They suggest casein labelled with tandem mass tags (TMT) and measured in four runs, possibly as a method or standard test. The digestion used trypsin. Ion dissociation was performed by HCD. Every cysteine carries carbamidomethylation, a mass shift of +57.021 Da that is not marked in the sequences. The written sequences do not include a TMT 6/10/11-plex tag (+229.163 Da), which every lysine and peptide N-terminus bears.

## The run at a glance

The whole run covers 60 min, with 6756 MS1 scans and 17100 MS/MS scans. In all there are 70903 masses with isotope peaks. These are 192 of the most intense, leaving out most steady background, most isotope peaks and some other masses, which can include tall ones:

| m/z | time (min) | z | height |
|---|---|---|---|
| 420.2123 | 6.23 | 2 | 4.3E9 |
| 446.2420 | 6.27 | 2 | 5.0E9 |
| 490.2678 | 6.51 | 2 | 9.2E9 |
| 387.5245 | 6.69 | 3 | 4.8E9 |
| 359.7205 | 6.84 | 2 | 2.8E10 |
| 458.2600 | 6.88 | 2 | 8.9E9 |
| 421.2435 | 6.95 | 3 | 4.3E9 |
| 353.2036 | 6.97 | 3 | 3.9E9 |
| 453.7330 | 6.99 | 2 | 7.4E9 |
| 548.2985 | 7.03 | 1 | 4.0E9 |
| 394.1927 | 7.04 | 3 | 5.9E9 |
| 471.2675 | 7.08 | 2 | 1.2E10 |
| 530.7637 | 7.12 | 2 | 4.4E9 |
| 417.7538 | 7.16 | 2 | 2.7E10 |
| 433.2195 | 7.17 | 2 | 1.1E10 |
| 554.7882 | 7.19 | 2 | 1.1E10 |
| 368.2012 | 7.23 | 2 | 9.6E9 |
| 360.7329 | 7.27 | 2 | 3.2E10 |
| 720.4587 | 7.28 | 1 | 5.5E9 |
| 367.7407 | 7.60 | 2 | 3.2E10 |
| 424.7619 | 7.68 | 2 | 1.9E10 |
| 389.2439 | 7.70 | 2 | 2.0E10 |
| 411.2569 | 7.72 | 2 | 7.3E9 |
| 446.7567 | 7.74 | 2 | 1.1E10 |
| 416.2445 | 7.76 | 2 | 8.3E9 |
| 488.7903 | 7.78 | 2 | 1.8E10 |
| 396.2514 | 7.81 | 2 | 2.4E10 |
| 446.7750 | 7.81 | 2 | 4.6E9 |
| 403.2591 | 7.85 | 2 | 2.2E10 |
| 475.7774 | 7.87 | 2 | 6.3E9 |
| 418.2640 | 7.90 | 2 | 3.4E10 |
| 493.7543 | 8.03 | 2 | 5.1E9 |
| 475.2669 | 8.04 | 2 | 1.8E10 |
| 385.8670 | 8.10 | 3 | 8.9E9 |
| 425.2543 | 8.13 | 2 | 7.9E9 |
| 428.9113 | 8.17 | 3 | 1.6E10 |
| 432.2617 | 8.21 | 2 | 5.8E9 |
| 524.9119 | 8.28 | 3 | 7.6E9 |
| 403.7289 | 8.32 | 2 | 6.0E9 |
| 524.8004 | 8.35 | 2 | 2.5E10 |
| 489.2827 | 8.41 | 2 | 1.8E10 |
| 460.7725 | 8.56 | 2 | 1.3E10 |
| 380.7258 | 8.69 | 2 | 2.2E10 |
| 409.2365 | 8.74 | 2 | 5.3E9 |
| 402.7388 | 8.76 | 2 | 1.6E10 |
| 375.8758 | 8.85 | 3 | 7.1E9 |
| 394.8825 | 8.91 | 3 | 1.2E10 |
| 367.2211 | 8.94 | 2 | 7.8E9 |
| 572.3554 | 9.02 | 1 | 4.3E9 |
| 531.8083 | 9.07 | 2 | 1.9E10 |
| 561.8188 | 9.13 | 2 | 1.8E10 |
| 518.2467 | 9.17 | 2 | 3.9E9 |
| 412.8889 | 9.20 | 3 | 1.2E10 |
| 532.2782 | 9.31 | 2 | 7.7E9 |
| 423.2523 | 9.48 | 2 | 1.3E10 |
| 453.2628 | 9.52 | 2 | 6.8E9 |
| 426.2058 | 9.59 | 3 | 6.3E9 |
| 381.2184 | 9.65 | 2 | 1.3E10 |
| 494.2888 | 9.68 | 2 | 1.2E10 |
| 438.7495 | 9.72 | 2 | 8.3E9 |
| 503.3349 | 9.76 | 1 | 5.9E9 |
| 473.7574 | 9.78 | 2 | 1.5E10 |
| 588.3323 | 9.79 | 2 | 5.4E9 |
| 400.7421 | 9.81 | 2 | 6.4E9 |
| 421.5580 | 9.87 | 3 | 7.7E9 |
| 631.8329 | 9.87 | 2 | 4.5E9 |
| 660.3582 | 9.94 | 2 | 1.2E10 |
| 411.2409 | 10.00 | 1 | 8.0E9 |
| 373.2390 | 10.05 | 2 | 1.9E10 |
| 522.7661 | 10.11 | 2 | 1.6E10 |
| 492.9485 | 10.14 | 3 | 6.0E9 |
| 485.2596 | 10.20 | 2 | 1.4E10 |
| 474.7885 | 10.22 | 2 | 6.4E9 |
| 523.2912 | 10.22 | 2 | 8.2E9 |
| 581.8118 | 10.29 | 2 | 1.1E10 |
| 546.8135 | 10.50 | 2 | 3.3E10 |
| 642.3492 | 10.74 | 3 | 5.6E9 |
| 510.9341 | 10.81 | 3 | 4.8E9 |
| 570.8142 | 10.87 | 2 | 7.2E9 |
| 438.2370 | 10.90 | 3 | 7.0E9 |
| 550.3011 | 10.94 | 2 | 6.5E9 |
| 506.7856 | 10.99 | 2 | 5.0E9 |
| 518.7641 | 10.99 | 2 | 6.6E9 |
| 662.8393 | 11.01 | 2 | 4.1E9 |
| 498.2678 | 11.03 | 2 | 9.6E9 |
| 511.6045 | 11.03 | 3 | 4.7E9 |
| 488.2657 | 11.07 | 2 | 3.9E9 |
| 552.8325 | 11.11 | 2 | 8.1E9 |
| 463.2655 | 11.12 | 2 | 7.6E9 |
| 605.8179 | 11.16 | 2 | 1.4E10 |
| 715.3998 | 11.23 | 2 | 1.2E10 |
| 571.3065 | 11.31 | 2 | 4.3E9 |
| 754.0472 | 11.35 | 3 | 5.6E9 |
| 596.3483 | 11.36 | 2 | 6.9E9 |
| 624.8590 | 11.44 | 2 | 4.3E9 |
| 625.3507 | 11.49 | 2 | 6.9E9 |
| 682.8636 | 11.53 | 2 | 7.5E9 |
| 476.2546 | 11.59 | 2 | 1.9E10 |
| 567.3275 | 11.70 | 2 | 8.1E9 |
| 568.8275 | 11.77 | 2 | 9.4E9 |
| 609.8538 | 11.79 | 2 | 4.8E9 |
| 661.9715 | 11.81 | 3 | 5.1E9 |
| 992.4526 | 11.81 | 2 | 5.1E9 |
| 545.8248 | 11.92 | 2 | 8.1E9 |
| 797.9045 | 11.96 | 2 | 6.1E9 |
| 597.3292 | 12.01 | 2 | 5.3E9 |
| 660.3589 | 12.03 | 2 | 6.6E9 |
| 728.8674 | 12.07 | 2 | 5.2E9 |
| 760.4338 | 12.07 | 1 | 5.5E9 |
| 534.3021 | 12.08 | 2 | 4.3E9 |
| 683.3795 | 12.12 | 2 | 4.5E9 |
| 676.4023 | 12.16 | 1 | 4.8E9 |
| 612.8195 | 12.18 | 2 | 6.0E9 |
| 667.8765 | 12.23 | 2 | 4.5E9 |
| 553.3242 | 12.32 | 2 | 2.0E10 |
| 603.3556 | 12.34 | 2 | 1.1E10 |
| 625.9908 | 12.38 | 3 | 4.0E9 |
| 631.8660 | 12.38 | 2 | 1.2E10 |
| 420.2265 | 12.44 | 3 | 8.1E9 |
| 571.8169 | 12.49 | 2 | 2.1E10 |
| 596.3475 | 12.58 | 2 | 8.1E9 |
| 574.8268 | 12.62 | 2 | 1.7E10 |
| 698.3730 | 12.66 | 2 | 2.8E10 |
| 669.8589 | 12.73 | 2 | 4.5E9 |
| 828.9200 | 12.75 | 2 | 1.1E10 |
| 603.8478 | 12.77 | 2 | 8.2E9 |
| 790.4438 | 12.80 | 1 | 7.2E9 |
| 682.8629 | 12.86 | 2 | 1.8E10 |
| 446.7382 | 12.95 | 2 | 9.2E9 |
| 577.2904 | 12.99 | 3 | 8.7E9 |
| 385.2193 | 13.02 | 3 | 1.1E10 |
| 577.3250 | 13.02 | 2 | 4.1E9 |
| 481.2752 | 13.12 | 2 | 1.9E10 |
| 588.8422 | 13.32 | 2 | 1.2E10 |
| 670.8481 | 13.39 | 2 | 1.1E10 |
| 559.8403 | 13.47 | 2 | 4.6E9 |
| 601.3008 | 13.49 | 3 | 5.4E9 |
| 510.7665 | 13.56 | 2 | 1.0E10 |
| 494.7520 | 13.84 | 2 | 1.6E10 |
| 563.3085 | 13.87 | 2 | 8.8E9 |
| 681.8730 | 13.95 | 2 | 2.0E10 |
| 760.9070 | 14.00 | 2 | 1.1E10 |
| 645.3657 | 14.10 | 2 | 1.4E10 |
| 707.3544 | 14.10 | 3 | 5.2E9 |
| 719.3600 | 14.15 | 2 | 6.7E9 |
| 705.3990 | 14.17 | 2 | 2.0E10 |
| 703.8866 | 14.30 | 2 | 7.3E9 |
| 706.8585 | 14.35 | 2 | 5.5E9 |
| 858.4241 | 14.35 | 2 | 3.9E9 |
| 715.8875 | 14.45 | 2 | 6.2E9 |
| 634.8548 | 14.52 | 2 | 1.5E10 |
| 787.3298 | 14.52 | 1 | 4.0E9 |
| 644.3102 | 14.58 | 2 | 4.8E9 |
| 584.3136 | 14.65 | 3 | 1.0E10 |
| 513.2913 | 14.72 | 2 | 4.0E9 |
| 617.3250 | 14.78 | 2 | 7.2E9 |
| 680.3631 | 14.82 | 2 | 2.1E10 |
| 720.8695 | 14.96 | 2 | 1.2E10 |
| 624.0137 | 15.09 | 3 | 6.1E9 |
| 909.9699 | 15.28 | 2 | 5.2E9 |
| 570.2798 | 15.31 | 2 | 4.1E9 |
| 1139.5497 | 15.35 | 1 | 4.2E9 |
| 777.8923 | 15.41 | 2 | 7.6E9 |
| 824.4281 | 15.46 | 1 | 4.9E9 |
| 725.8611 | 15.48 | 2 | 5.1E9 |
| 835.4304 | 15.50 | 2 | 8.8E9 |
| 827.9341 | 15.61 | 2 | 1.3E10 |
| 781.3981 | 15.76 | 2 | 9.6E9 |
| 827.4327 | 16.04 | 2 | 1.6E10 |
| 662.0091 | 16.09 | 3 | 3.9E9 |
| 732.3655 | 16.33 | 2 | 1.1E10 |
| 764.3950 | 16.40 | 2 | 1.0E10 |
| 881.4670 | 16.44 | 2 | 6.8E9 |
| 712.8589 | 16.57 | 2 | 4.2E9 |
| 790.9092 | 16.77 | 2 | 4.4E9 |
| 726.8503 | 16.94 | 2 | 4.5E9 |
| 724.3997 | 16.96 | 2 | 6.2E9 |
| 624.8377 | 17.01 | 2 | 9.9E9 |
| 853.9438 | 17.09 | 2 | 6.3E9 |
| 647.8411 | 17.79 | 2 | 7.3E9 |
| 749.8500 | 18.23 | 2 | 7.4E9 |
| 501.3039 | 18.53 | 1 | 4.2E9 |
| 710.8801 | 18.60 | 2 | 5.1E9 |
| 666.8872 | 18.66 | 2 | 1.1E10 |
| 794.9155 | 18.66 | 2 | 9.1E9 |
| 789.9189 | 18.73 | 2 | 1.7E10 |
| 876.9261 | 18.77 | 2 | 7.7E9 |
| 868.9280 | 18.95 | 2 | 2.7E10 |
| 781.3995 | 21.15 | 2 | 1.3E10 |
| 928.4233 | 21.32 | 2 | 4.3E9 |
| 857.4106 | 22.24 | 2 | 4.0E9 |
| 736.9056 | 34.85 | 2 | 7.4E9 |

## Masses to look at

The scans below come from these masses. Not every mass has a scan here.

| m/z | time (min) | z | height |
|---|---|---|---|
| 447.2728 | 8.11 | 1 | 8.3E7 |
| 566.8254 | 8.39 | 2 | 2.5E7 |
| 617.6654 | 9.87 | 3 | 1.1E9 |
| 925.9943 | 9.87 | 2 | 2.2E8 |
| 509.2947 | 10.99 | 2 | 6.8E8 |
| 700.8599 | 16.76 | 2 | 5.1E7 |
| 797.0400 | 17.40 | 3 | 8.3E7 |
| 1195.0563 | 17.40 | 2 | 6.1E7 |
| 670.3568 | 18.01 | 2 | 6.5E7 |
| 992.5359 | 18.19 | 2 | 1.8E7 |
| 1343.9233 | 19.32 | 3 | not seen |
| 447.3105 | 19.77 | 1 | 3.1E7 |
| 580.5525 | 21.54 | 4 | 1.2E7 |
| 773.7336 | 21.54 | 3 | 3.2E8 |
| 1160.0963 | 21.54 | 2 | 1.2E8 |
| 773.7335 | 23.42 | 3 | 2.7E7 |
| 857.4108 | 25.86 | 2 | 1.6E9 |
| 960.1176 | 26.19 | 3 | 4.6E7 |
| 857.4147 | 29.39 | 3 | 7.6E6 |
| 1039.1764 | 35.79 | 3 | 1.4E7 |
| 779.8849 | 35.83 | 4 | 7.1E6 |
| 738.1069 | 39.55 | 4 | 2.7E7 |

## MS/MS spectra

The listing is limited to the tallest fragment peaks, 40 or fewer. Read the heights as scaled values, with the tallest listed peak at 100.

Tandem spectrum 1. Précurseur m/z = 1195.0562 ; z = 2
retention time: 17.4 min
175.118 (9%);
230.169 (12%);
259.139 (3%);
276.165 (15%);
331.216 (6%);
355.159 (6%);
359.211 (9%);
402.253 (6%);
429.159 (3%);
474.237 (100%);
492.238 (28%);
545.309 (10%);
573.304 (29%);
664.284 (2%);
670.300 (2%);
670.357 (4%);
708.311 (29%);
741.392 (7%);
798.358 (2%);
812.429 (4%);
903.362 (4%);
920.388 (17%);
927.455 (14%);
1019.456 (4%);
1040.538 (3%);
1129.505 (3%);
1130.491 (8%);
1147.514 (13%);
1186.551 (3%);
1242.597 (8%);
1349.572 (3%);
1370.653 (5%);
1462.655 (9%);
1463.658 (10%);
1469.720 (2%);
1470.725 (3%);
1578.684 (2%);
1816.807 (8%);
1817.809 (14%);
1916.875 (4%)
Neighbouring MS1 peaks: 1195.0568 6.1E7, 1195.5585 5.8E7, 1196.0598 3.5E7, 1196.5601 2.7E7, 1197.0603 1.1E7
Possible sequences:
#1 EDVPAADLSDQVPDTDSETR 0.99
Ion assignments: 474.237: b2; 573.304: b3; 708.311: y6; 492.238: y4; 920.388: y8; 276.165: y2; 1817.809: y17 isotope; 927.455: b7; 1147.514: y10; 230.169: cleaved tag; 1463.658: y13 isotope; 545.309: a3; 175.118: y1; 359.211: b1; 1462.655: y13; 1242.597: b10; 1816.807: y17; 1130.491: y10-NH3; 741.392: b5; 331.216: a1; 355.159: internal PAAD; 1370.653: b11; 903.362: y8-NH3; 670.357: b4; 812.429: b6; 1019.456: y9; 429.159: internal PDTD; 259.139: y2-NH3; 1349.572: y12; 1040.538: b8; 1186.551: p-NH3 2+; 1129.505: y10-H2O; 1470.725: b12 isotope; 1469.720: b12

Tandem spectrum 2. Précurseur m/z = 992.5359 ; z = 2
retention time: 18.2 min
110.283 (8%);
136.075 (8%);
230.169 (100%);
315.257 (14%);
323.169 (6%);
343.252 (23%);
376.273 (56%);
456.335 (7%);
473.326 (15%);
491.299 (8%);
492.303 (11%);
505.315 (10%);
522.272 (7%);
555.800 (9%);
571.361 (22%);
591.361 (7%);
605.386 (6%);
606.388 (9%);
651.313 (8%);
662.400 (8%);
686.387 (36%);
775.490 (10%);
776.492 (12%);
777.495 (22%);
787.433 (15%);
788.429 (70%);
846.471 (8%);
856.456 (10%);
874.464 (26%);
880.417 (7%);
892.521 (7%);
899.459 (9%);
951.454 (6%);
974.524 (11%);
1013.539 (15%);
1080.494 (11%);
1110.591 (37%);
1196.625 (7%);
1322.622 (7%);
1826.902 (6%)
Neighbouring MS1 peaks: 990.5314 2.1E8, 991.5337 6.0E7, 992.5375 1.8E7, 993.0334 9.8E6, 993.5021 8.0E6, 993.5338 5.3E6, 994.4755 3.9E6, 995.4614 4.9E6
Possible sequences:
#1 ILDDTSPPQPGEEK 0.90
Ion assignments: 230.169: cleaved tag; 788.429: y5; 376.273: y1; 1110.591: y8; 686.387: b4; 874.464: b6; 343.252: b1; 571.361: b3; 787.433: b5; 1013.539: y7; 315.257: a1; 856.456: b6-H2O; 505.315: y2; 555.800: y8 2+; 899.459: y6-NH3; 846.471: a6; 1196.625: b9; 456.335: b2; 323.169: internal PPQ

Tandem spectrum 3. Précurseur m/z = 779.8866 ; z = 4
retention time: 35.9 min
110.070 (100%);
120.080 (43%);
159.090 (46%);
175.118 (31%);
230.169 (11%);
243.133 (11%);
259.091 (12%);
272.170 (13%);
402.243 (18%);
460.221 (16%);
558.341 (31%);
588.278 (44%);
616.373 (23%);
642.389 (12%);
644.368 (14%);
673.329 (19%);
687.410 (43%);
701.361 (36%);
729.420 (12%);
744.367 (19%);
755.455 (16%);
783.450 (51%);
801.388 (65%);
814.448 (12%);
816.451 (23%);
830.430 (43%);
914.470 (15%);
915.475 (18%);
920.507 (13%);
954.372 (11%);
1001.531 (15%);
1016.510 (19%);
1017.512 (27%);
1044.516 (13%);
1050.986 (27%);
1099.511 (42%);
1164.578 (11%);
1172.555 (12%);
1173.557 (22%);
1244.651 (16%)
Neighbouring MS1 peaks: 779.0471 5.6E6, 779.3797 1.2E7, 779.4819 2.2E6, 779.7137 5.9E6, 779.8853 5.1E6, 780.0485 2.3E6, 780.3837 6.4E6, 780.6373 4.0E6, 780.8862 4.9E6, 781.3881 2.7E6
Possible sequences:
#1 DDQILEENDNVHISFEDSVATLQVR with an M+1 precursor 0.90
Ion assignments: 110.070: imm(H); 588.278: b3; 687.410: y6; 120.080: imm(F); 701.361: b4; 175.118: y1; 616.373: y5; 402.243: y3; 460.221: b2; 814.448: b5; 230.169: cleaved tag

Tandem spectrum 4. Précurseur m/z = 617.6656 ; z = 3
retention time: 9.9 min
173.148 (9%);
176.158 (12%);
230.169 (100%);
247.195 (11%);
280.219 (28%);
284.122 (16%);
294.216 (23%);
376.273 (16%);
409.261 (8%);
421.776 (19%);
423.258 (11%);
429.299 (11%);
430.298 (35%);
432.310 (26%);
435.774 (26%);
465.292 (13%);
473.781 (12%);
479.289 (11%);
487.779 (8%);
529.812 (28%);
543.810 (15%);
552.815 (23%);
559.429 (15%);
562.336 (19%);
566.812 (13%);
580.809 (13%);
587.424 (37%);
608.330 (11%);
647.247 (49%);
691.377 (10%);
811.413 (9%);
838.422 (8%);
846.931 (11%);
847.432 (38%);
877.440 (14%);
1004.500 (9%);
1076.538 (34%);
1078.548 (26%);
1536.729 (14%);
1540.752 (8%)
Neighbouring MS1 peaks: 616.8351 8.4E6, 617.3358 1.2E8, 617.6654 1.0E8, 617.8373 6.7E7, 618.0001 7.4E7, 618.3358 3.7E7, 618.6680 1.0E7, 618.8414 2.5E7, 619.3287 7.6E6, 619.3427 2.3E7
Possible sequences:
#1 KEEEGEEGEK 0.99
Ion assignments: 230.169: cleaved tag; 587.424: b1; 294.216: b1 2+; 562.336: y3; 376.273: y1; 559.429: a1; 877.440: y6; 580.809: b6 2+; 423.258: b3 2+; 691.377: y4; 487.779: b4 2+

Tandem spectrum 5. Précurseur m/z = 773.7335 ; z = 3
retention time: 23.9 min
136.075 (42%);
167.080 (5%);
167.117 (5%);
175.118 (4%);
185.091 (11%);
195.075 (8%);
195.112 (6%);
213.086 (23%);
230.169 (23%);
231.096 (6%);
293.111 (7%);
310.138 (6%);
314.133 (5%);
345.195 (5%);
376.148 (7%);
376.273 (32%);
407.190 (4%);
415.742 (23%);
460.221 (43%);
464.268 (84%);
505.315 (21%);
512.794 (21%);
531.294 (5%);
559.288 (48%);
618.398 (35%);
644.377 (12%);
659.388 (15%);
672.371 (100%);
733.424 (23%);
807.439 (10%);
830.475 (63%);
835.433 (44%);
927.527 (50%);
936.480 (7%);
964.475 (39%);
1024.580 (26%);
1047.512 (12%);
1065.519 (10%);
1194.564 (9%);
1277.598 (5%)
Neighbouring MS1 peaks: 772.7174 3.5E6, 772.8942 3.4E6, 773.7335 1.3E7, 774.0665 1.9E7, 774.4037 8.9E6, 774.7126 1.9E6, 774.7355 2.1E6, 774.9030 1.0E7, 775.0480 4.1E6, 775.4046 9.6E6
Possible sequences:
#1 DDVLYETETPPPDLEK 0.99
Ion assignments: 672.371: b4; 464.268: y6 2+; 830.475: y5; 927.527: y6; 559.288: b3; 835.433: b5; 460.221: b2; 136.075: imm(Y); 964.475: b6; 618.398: y3; 376.273: y1; 1024.580: y7; 415.742: y5 2+; 213.086: internal PD; 733.424: y4; 230.169: cleaved tag; 512.794: y7 2+; 505.315: y2; 644.377: a4; 1047.512: b7-H2O; 185.091: internal PD-CO; 807.439: a5; 1065.519: b7; 1194.564: b8; 293.111: internal YE; 936.480: a6; 195.112: internal PP; 310.138: internal PPD; 231.096: internal ET; 345.195: b1; 531.294: a3; 1277.598: b9-H2O; 167.117: internal PP-CO; 407.190: internal PPPD

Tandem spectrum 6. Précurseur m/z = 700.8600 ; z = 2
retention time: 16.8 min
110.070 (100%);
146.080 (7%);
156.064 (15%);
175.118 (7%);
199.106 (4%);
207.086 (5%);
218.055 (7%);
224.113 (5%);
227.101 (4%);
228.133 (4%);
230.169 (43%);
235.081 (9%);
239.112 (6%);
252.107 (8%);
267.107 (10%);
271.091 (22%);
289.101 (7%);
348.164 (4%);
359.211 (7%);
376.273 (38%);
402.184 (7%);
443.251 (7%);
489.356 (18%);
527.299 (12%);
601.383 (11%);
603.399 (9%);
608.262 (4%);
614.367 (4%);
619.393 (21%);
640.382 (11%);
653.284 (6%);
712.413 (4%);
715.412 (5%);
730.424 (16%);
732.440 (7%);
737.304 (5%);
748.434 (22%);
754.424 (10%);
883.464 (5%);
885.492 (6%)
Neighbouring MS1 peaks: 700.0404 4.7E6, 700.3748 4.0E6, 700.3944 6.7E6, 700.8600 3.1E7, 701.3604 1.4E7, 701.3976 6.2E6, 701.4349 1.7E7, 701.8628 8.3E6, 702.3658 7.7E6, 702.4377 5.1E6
Possible sequences:
#1 EPALNEANLSN 0.70
Ion assignments: 230.169: cleaved tag; 527.299: b3; 640.382: b4; 754.424: b5; 359.211: b1; 883.464: b6

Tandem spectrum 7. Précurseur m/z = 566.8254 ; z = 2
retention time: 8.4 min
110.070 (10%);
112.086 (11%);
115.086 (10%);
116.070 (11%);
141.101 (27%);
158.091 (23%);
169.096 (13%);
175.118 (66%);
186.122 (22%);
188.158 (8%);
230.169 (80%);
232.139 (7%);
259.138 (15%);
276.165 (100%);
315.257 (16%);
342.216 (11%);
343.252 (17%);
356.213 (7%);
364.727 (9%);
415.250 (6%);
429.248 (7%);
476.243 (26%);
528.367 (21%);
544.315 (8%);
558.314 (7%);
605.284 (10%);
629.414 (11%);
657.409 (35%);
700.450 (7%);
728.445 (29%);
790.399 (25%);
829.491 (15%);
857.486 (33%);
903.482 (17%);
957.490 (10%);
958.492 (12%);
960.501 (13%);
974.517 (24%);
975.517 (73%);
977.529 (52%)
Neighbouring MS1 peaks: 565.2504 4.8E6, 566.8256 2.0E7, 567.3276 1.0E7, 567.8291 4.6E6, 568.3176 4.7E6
Possible sequences:
#1 NISLAETR 0.75
#2 INSLAETR 0.25
The peaks leave doubt about the order of one residue pair.
Ion assignments for the first candidate: 276.165: y2; 230.169: cleaved tag; 175.118: y1; 657.409: b4; 857.486: b6; 728.445: b5; 476.243: y4; 158.091: y1-NH3; 829.491: a6; 259.138: y2-NH3; 629.414: a4; 112.086: imm(R-NH3); 558.314: p-NH3 2+; 700.450: a5

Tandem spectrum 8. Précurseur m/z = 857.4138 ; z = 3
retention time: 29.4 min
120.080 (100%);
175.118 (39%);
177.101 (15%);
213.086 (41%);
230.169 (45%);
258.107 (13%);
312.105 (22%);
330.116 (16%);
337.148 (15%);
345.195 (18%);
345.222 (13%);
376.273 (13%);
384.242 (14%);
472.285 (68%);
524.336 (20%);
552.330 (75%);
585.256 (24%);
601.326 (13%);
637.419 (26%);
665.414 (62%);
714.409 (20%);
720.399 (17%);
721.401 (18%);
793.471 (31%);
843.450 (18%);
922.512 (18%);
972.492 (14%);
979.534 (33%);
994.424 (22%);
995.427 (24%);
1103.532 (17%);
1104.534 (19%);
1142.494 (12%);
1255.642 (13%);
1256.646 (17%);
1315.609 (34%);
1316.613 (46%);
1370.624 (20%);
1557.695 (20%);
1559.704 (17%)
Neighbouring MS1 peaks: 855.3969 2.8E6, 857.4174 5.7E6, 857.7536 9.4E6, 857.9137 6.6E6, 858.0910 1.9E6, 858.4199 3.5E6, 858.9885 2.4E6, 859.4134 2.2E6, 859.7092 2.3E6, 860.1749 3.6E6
Possible sequences:
#1 PGPAIQEGFEPDMEELEPISR 0.90
Ion assignments: 120.080: imm(F); 552.330: b4; 472.285: y4; 665.414: b5; 1316.613: y11 isotope; 230.169: cleaved tag; 213.086: internal PD; 175.118: y1; 1315.609: y11; 979.534: b8; 793.471: b6; 637.419: a5; 714.409: y6; 524.336: a4; 1104.534: y9 isotope; 922.512: b7; 843.450: y7; 1103.532: y9; 1256.646: b10 isotope; 384.242: b2; 972.492: y8; 601.326: y5; 258.107: internal QE; 1255.642: b10

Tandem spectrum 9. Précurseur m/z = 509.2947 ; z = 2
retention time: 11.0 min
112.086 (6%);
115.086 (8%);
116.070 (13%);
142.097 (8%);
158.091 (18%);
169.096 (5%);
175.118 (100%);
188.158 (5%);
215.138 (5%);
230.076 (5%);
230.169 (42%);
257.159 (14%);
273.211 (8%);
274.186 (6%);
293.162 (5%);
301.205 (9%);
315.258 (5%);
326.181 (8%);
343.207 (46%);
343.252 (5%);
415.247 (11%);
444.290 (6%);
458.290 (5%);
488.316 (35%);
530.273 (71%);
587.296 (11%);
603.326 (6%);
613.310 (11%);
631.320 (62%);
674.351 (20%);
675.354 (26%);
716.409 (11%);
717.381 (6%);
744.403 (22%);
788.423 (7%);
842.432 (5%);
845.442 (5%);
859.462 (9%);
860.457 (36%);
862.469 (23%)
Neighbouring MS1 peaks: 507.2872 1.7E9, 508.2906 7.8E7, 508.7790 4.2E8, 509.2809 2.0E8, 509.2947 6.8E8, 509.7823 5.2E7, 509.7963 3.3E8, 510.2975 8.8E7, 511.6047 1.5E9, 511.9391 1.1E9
Possible sequences:
#1 ANDTIVR 0.50
#2 ANDTLVR 0.50
The I/L forms fit the peaks equally well.
Ion assignments for the first candidate: 175.118: y1; 530.273: b3; 631.320: b4; 230.169: cleaved tag; 488.316: y4; 744.403: b5; 158.091: y1-NH3; 257.159: y2-NH3; 716.409: a5; 415.247: b2; 613.310: b4-H2O; 301.205: b1; 273.211: a1; 717.381: y6; 603.326: a4; 274.186: y2; 112.086: imm(R-NH3); 215.138: internal TI; 230.076: internal ND

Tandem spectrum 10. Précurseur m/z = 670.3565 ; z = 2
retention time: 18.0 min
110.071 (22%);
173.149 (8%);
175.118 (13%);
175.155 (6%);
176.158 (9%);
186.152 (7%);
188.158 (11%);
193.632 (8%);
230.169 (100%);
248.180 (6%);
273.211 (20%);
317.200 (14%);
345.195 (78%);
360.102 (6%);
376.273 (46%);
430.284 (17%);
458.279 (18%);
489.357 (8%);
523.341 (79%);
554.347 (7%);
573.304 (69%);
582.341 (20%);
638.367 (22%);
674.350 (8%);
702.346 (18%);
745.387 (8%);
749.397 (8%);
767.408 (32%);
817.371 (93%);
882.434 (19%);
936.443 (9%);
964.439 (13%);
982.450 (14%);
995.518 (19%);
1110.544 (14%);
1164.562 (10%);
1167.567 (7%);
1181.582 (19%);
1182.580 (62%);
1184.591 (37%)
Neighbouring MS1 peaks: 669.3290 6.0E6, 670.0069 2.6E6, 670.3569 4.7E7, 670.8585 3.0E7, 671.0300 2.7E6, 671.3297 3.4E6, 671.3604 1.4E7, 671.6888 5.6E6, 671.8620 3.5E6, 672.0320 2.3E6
Possible sequences:
#1 DIDEDFK 0.99
Ion assignments: 230.169: cleaved tag; 817.371: b5; 523.341: y2; 345.195: b1; 573.304: b3; 376.273: y1; 767.408: y4; 638.367: y3; 995.518: y6; 882.434: y5; 702.346: b4; 458.279: b2; 430.284: a2; 317.200: a1; 964.439: b6; 936.443: a6; 674.350: a4; 749.397: y4-H2O; 360.102: internal DED

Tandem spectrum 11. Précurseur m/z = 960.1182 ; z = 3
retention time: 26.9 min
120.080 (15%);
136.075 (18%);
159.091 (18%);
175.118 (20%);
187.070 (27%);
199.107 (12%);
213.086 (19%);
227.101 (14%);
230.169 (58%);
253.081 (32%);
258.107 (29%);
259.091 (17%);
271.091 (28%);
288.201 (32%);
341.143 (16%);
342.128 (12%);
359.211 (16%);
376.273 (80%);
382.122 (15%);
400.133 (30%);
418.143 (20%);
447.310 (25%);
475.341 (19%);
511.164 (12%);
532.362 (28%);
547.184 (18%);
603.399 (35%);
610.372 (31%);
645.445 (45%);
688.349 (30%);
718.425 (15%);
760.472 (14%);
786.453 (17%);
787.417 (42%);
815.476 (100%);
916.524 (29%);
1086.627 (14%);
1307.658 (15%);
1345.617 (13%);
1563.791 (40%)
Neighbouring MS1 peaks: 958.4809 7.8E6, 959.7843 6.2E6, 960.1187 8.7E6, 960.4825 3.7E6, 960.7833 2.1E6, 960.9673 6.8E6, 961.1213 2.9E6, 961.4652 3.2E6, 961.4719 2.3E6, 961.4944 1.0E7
Possible sequences:
#1 EPTMVWQEDPEPEDENLYAK 0.90
Ion assignments: 376.273: y1; 230.169: cleaved tag; 787.417: b5; 610.372: y3; 688.349: b4; 447.310: y2; 136.075: imm(Y); 159.091: imm(W); 359.211: b1; 1307.658: y9; 1345.617: b9; 342.128: internal EDP

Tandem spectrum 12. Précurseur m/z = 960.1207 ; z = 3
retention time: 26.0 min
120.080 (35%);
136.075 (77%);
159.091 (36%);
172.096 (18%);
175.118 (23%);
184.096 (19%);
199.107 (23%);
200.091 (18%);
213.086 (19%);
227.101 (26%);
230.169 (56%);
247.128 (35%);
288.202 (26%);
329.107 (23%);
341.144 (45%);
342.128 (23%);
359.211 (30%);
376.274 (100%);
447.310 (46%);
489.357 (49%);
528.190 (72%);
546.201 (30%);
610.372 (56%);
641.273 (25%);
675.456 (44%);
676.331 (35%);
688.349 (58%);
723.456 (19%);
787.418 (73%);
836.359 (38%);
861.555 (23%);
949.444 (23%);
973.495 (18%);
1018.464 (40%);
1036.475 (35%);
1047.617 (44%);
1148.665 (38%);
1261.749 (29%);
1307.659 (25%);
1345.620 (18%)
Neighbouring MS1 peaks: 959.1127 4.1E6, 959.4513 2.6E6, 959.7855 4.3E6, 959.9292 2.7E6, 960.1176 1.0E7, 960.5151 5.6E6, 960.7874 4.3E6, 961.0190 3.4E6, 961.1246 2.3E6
The same precursor as scan 11. The peaks in common include that scan's b1, b4, b5, b9, y1, y2, y3 and y9.
Possible sequences:
#1 EPTMVWQEDPEPEDENLYAK 0.90
Ion assignments: 376.274: y1; 136.075: imm(Y); 787.418: b5; 688.349: b4; 610.372: y3; 230.169: cleaved tag; 447.310: y2; 159.091: imm(W); 359.211: b1; 1307.659: y9; 342.128: internal EDP; 723.456: y4; 973.495: b6; 1345.620: b9

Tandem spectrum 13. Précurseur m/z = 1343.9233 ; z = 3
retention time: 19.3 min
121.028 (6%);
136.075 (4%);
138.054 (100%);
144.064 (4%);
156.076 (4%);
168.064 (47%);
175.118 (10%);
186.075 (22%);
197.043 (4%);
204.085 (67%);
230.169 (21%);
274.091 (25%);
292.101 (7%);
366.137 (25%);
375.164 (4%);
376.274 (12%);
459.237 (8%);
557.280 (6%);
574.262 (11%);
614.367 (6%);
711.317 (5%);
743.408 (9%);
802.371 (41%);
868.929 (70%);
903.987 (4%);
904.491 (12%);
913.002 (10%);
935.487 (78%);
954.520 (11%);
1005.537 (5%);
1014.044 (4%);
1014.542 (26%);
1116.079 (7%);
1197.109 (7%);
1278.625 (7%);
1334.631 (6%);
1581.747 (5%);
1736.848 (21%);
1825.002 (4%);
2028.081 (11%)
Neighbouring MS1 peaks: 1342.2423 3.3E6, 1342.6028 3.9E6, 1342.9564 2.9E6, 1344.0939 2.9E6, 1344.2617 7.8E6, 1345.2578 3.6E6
Possible sequences: unassigned

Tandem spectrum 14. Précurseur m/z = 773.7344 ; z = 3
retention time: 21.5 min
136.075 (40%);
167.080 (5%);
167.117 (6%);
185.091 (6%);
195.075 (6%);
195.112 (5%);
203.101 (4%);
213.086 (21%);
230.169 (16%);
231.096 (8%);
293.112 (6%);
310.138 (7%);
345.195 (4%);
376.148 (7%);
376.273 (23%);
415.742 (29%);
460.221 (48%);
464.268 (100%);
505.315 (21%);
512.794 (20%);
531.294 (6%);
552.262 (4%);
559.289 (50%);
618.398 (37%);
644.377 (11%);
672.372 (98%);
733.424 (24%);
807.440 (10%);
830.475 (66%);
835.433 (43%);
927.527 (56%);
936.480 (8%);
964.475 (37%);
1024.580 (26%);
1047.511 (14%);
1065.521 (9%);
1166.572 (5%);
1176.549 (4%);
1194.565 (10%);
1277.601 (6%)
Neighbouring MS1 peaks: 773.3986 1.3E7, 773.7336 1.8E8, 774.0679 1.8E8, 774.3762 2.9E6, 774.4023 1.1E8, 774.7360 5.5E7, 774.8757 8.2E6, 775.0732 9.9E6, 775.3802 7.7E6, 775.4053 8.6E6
The same precursor as scan 5, but 2 min earlier. Recurring here: that scan's y3, y4, y5, y5 2+, y6, y6 2+, y7 and y7 2+.
Possible sequences:
#1 DDVLYETETPPPDLEK 0.99
Ion assignments: 464.268: y6 2+; 672.372: b4; 830.475: y5; 927.527: y6; 559.289: b3; 460.221: b2; 835.433: b5; 136.075: imm(Y); 618.398: y3; 964.475: b6; 415.742: y5 2+; 1024.580: y7; 733.424: y4; 376.273: y1; 213.086: internal PD; 505.315: y2; 512.794: y7 2+; 230.169: cleaved tag; 1047.511: b7-H2O; 644.377: a4; 1194.565: b8; 807.440: a5; 1065.521: b7; 936.480: a6; 231.096: internal ET; 310.138: internal PPD; 185.091: internal PD-CO; 293.112: internal YE; 1277.601: b9-H2O; 167.117: internal PP-CO; 531.294: a3; 195.112: internal PP; 1166.572: a8; 345.195: b1; 203.101: internal ET-CO; 1176.549: b8-H2O; 552.262: internal PPDLE

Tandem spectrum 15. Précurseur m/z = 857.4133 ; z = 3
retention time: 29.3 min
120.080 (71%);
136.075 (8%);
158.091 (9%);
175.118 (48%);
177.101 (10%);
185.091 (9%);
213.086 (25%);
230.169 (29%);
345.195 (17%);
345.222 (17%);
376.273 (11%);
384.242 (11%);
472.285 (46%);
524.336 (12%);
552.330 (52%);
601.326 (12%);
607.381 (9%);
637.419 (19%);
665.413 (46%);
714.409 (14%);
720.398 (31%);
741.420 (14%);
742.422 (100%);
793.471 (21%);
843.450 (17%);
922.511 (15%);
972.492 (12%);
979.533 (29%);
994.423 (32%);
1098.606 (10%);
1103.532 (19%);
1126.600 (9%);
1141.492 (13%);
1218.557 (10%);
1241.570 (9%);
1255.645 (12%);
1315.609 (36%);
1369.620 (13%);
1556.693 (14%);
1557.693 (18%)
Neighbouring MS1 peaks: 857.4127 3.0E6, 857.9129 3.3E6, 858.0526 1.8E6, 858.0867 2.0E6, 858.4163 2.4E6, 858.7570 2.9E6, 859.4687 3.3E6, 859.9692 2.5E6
Same precursor as scan 8 and at about the same time. Shared peaks include that scan's y1, y4, y5, y6, y7, y8, y9 and y11.
Possible sequences:
#1 PGPAIQEGFEPDMEELEPISR 0.90
Ion assignments: 120.080: imm(F); 552.330: b4; 175.118: y1; 665.413: b5; 472.285: y4; 1315.609: y11; 230.169: cleaved tag; 979.533: b8; 213.086: internal PD; 793.471: b6; 637.419: a5; 1103.532: y9; 843.450: y7; 922.511: b7; 714.409: y6; 524.336: a4; 1255.645: b10; 972.492: y8; 601.326: y5; 384.242: b2; 1218.557: y10; 1098.606: a9; 1126.600: b9; 158.091: y1-NH3; 185.091: internal PD-CO

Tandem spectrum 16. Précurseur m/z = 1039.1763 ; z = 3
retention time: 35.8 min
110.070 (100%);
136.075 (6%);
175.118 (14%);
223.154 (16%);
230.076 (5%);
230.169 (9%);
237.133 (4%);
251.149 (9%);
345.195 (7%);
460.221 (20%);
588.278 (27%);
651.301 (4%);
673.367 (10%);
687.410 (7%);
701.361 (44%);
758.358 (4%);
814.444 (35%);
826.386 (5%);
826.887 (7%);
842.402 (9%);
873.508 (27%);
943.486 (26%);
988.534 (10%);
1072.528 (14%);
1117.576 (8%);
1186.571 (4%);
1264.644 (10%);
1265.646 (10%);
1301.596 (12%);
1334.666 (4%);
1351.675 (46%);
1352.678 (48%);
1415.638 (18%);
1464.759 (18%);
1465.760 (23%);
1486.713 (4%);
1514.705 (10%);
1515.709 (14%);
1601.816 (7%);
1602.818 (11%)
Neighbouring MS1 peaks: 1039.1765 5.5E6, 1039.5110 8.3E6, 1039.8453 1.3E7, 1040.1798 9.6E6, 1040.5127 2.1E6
Possible sequences:
#1 DDQILEENDNVHISFEDSVATLQVR 0.99
Ion assignments: 110.070: imm(H); 1352.678: y12 isotope; 1351.675: y12; 701.361: b4; 814.444: b5; 873.508: y8; 588.278: b3; 943.486: b6; 1465.760: y13 isotope; 460.221: b2; 1464.759: y13; 1415.638: b10; 223.154: internal HI-CO; 1072.528: b7; 1515.709: b11 isotope; 175.118: y1; 1301.596: b9; 1602.818: y14 isotope; 1514.705: b11; 1265.646: y11 isotope; 1264.644: y11; 673.367: a4; 988.534: y9; 251.149: internal HI; 230.169: cleaved tag; 1117.576: y10; 345.195: b1; 1601.816: y14; 826.887: b12 2+ isotope; 687.410: y6; 826.386: b12 2+; 230.076: internal ND; 237.133: internal VH; 1186.571: b8; 1486.713: a11

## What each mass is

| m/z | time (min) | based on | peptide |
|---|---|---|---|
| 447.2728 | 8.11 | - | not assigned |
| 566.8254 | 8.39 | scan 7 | NISLAETR (uncertain) |
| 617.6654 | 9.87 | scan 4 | KEEEGEEGEK |
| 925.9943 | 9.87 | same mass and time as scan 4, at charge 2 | KEEEGEEGEK |
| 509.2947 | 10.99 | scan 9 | ANDTIVR (I or L uncertain) |
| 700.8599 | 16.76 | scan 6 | EPALNEANLSN (uncertain) |
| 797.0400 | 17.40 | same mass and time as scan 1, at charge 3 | EDVPAADLSDQVPDTDSETR |
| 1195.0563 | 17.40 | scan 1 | EDVPAADLSDQVPDTDSETR |
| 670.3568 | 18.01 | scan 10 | DIDEDFK |
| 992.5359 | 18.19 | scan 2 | ILDDTSPPQPGEEK |
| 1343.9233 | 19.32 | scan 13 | not assigned |
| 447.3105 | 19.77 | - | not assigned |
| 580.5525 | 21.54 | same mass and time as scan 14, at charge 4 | DDVLYETETPPPDLEK |
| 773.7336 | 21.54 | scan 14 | DDVLYETETPPPDLEK |
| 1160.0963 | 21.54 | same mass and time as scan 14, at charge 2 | DDVLYETETPPPDLEK |
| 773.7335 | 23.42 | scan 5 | DDVLYETETPPPDLEK |
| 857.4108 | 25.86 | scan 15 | PGPAIQEGFEPDMEELEPISR |
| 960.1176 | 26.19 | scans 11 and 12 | EPTMVWQEDPEPEDENLYAK |
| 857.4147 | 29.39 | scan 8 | PGPAIQEGFEPDMEELEPISR |
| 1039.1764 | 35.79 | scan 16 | DDQILEENDNVHISFEDSVATLQVR |
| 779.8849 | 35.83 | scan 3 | DDQILEENDNVHISFEDSVATLQVR with an M+1 precursor |
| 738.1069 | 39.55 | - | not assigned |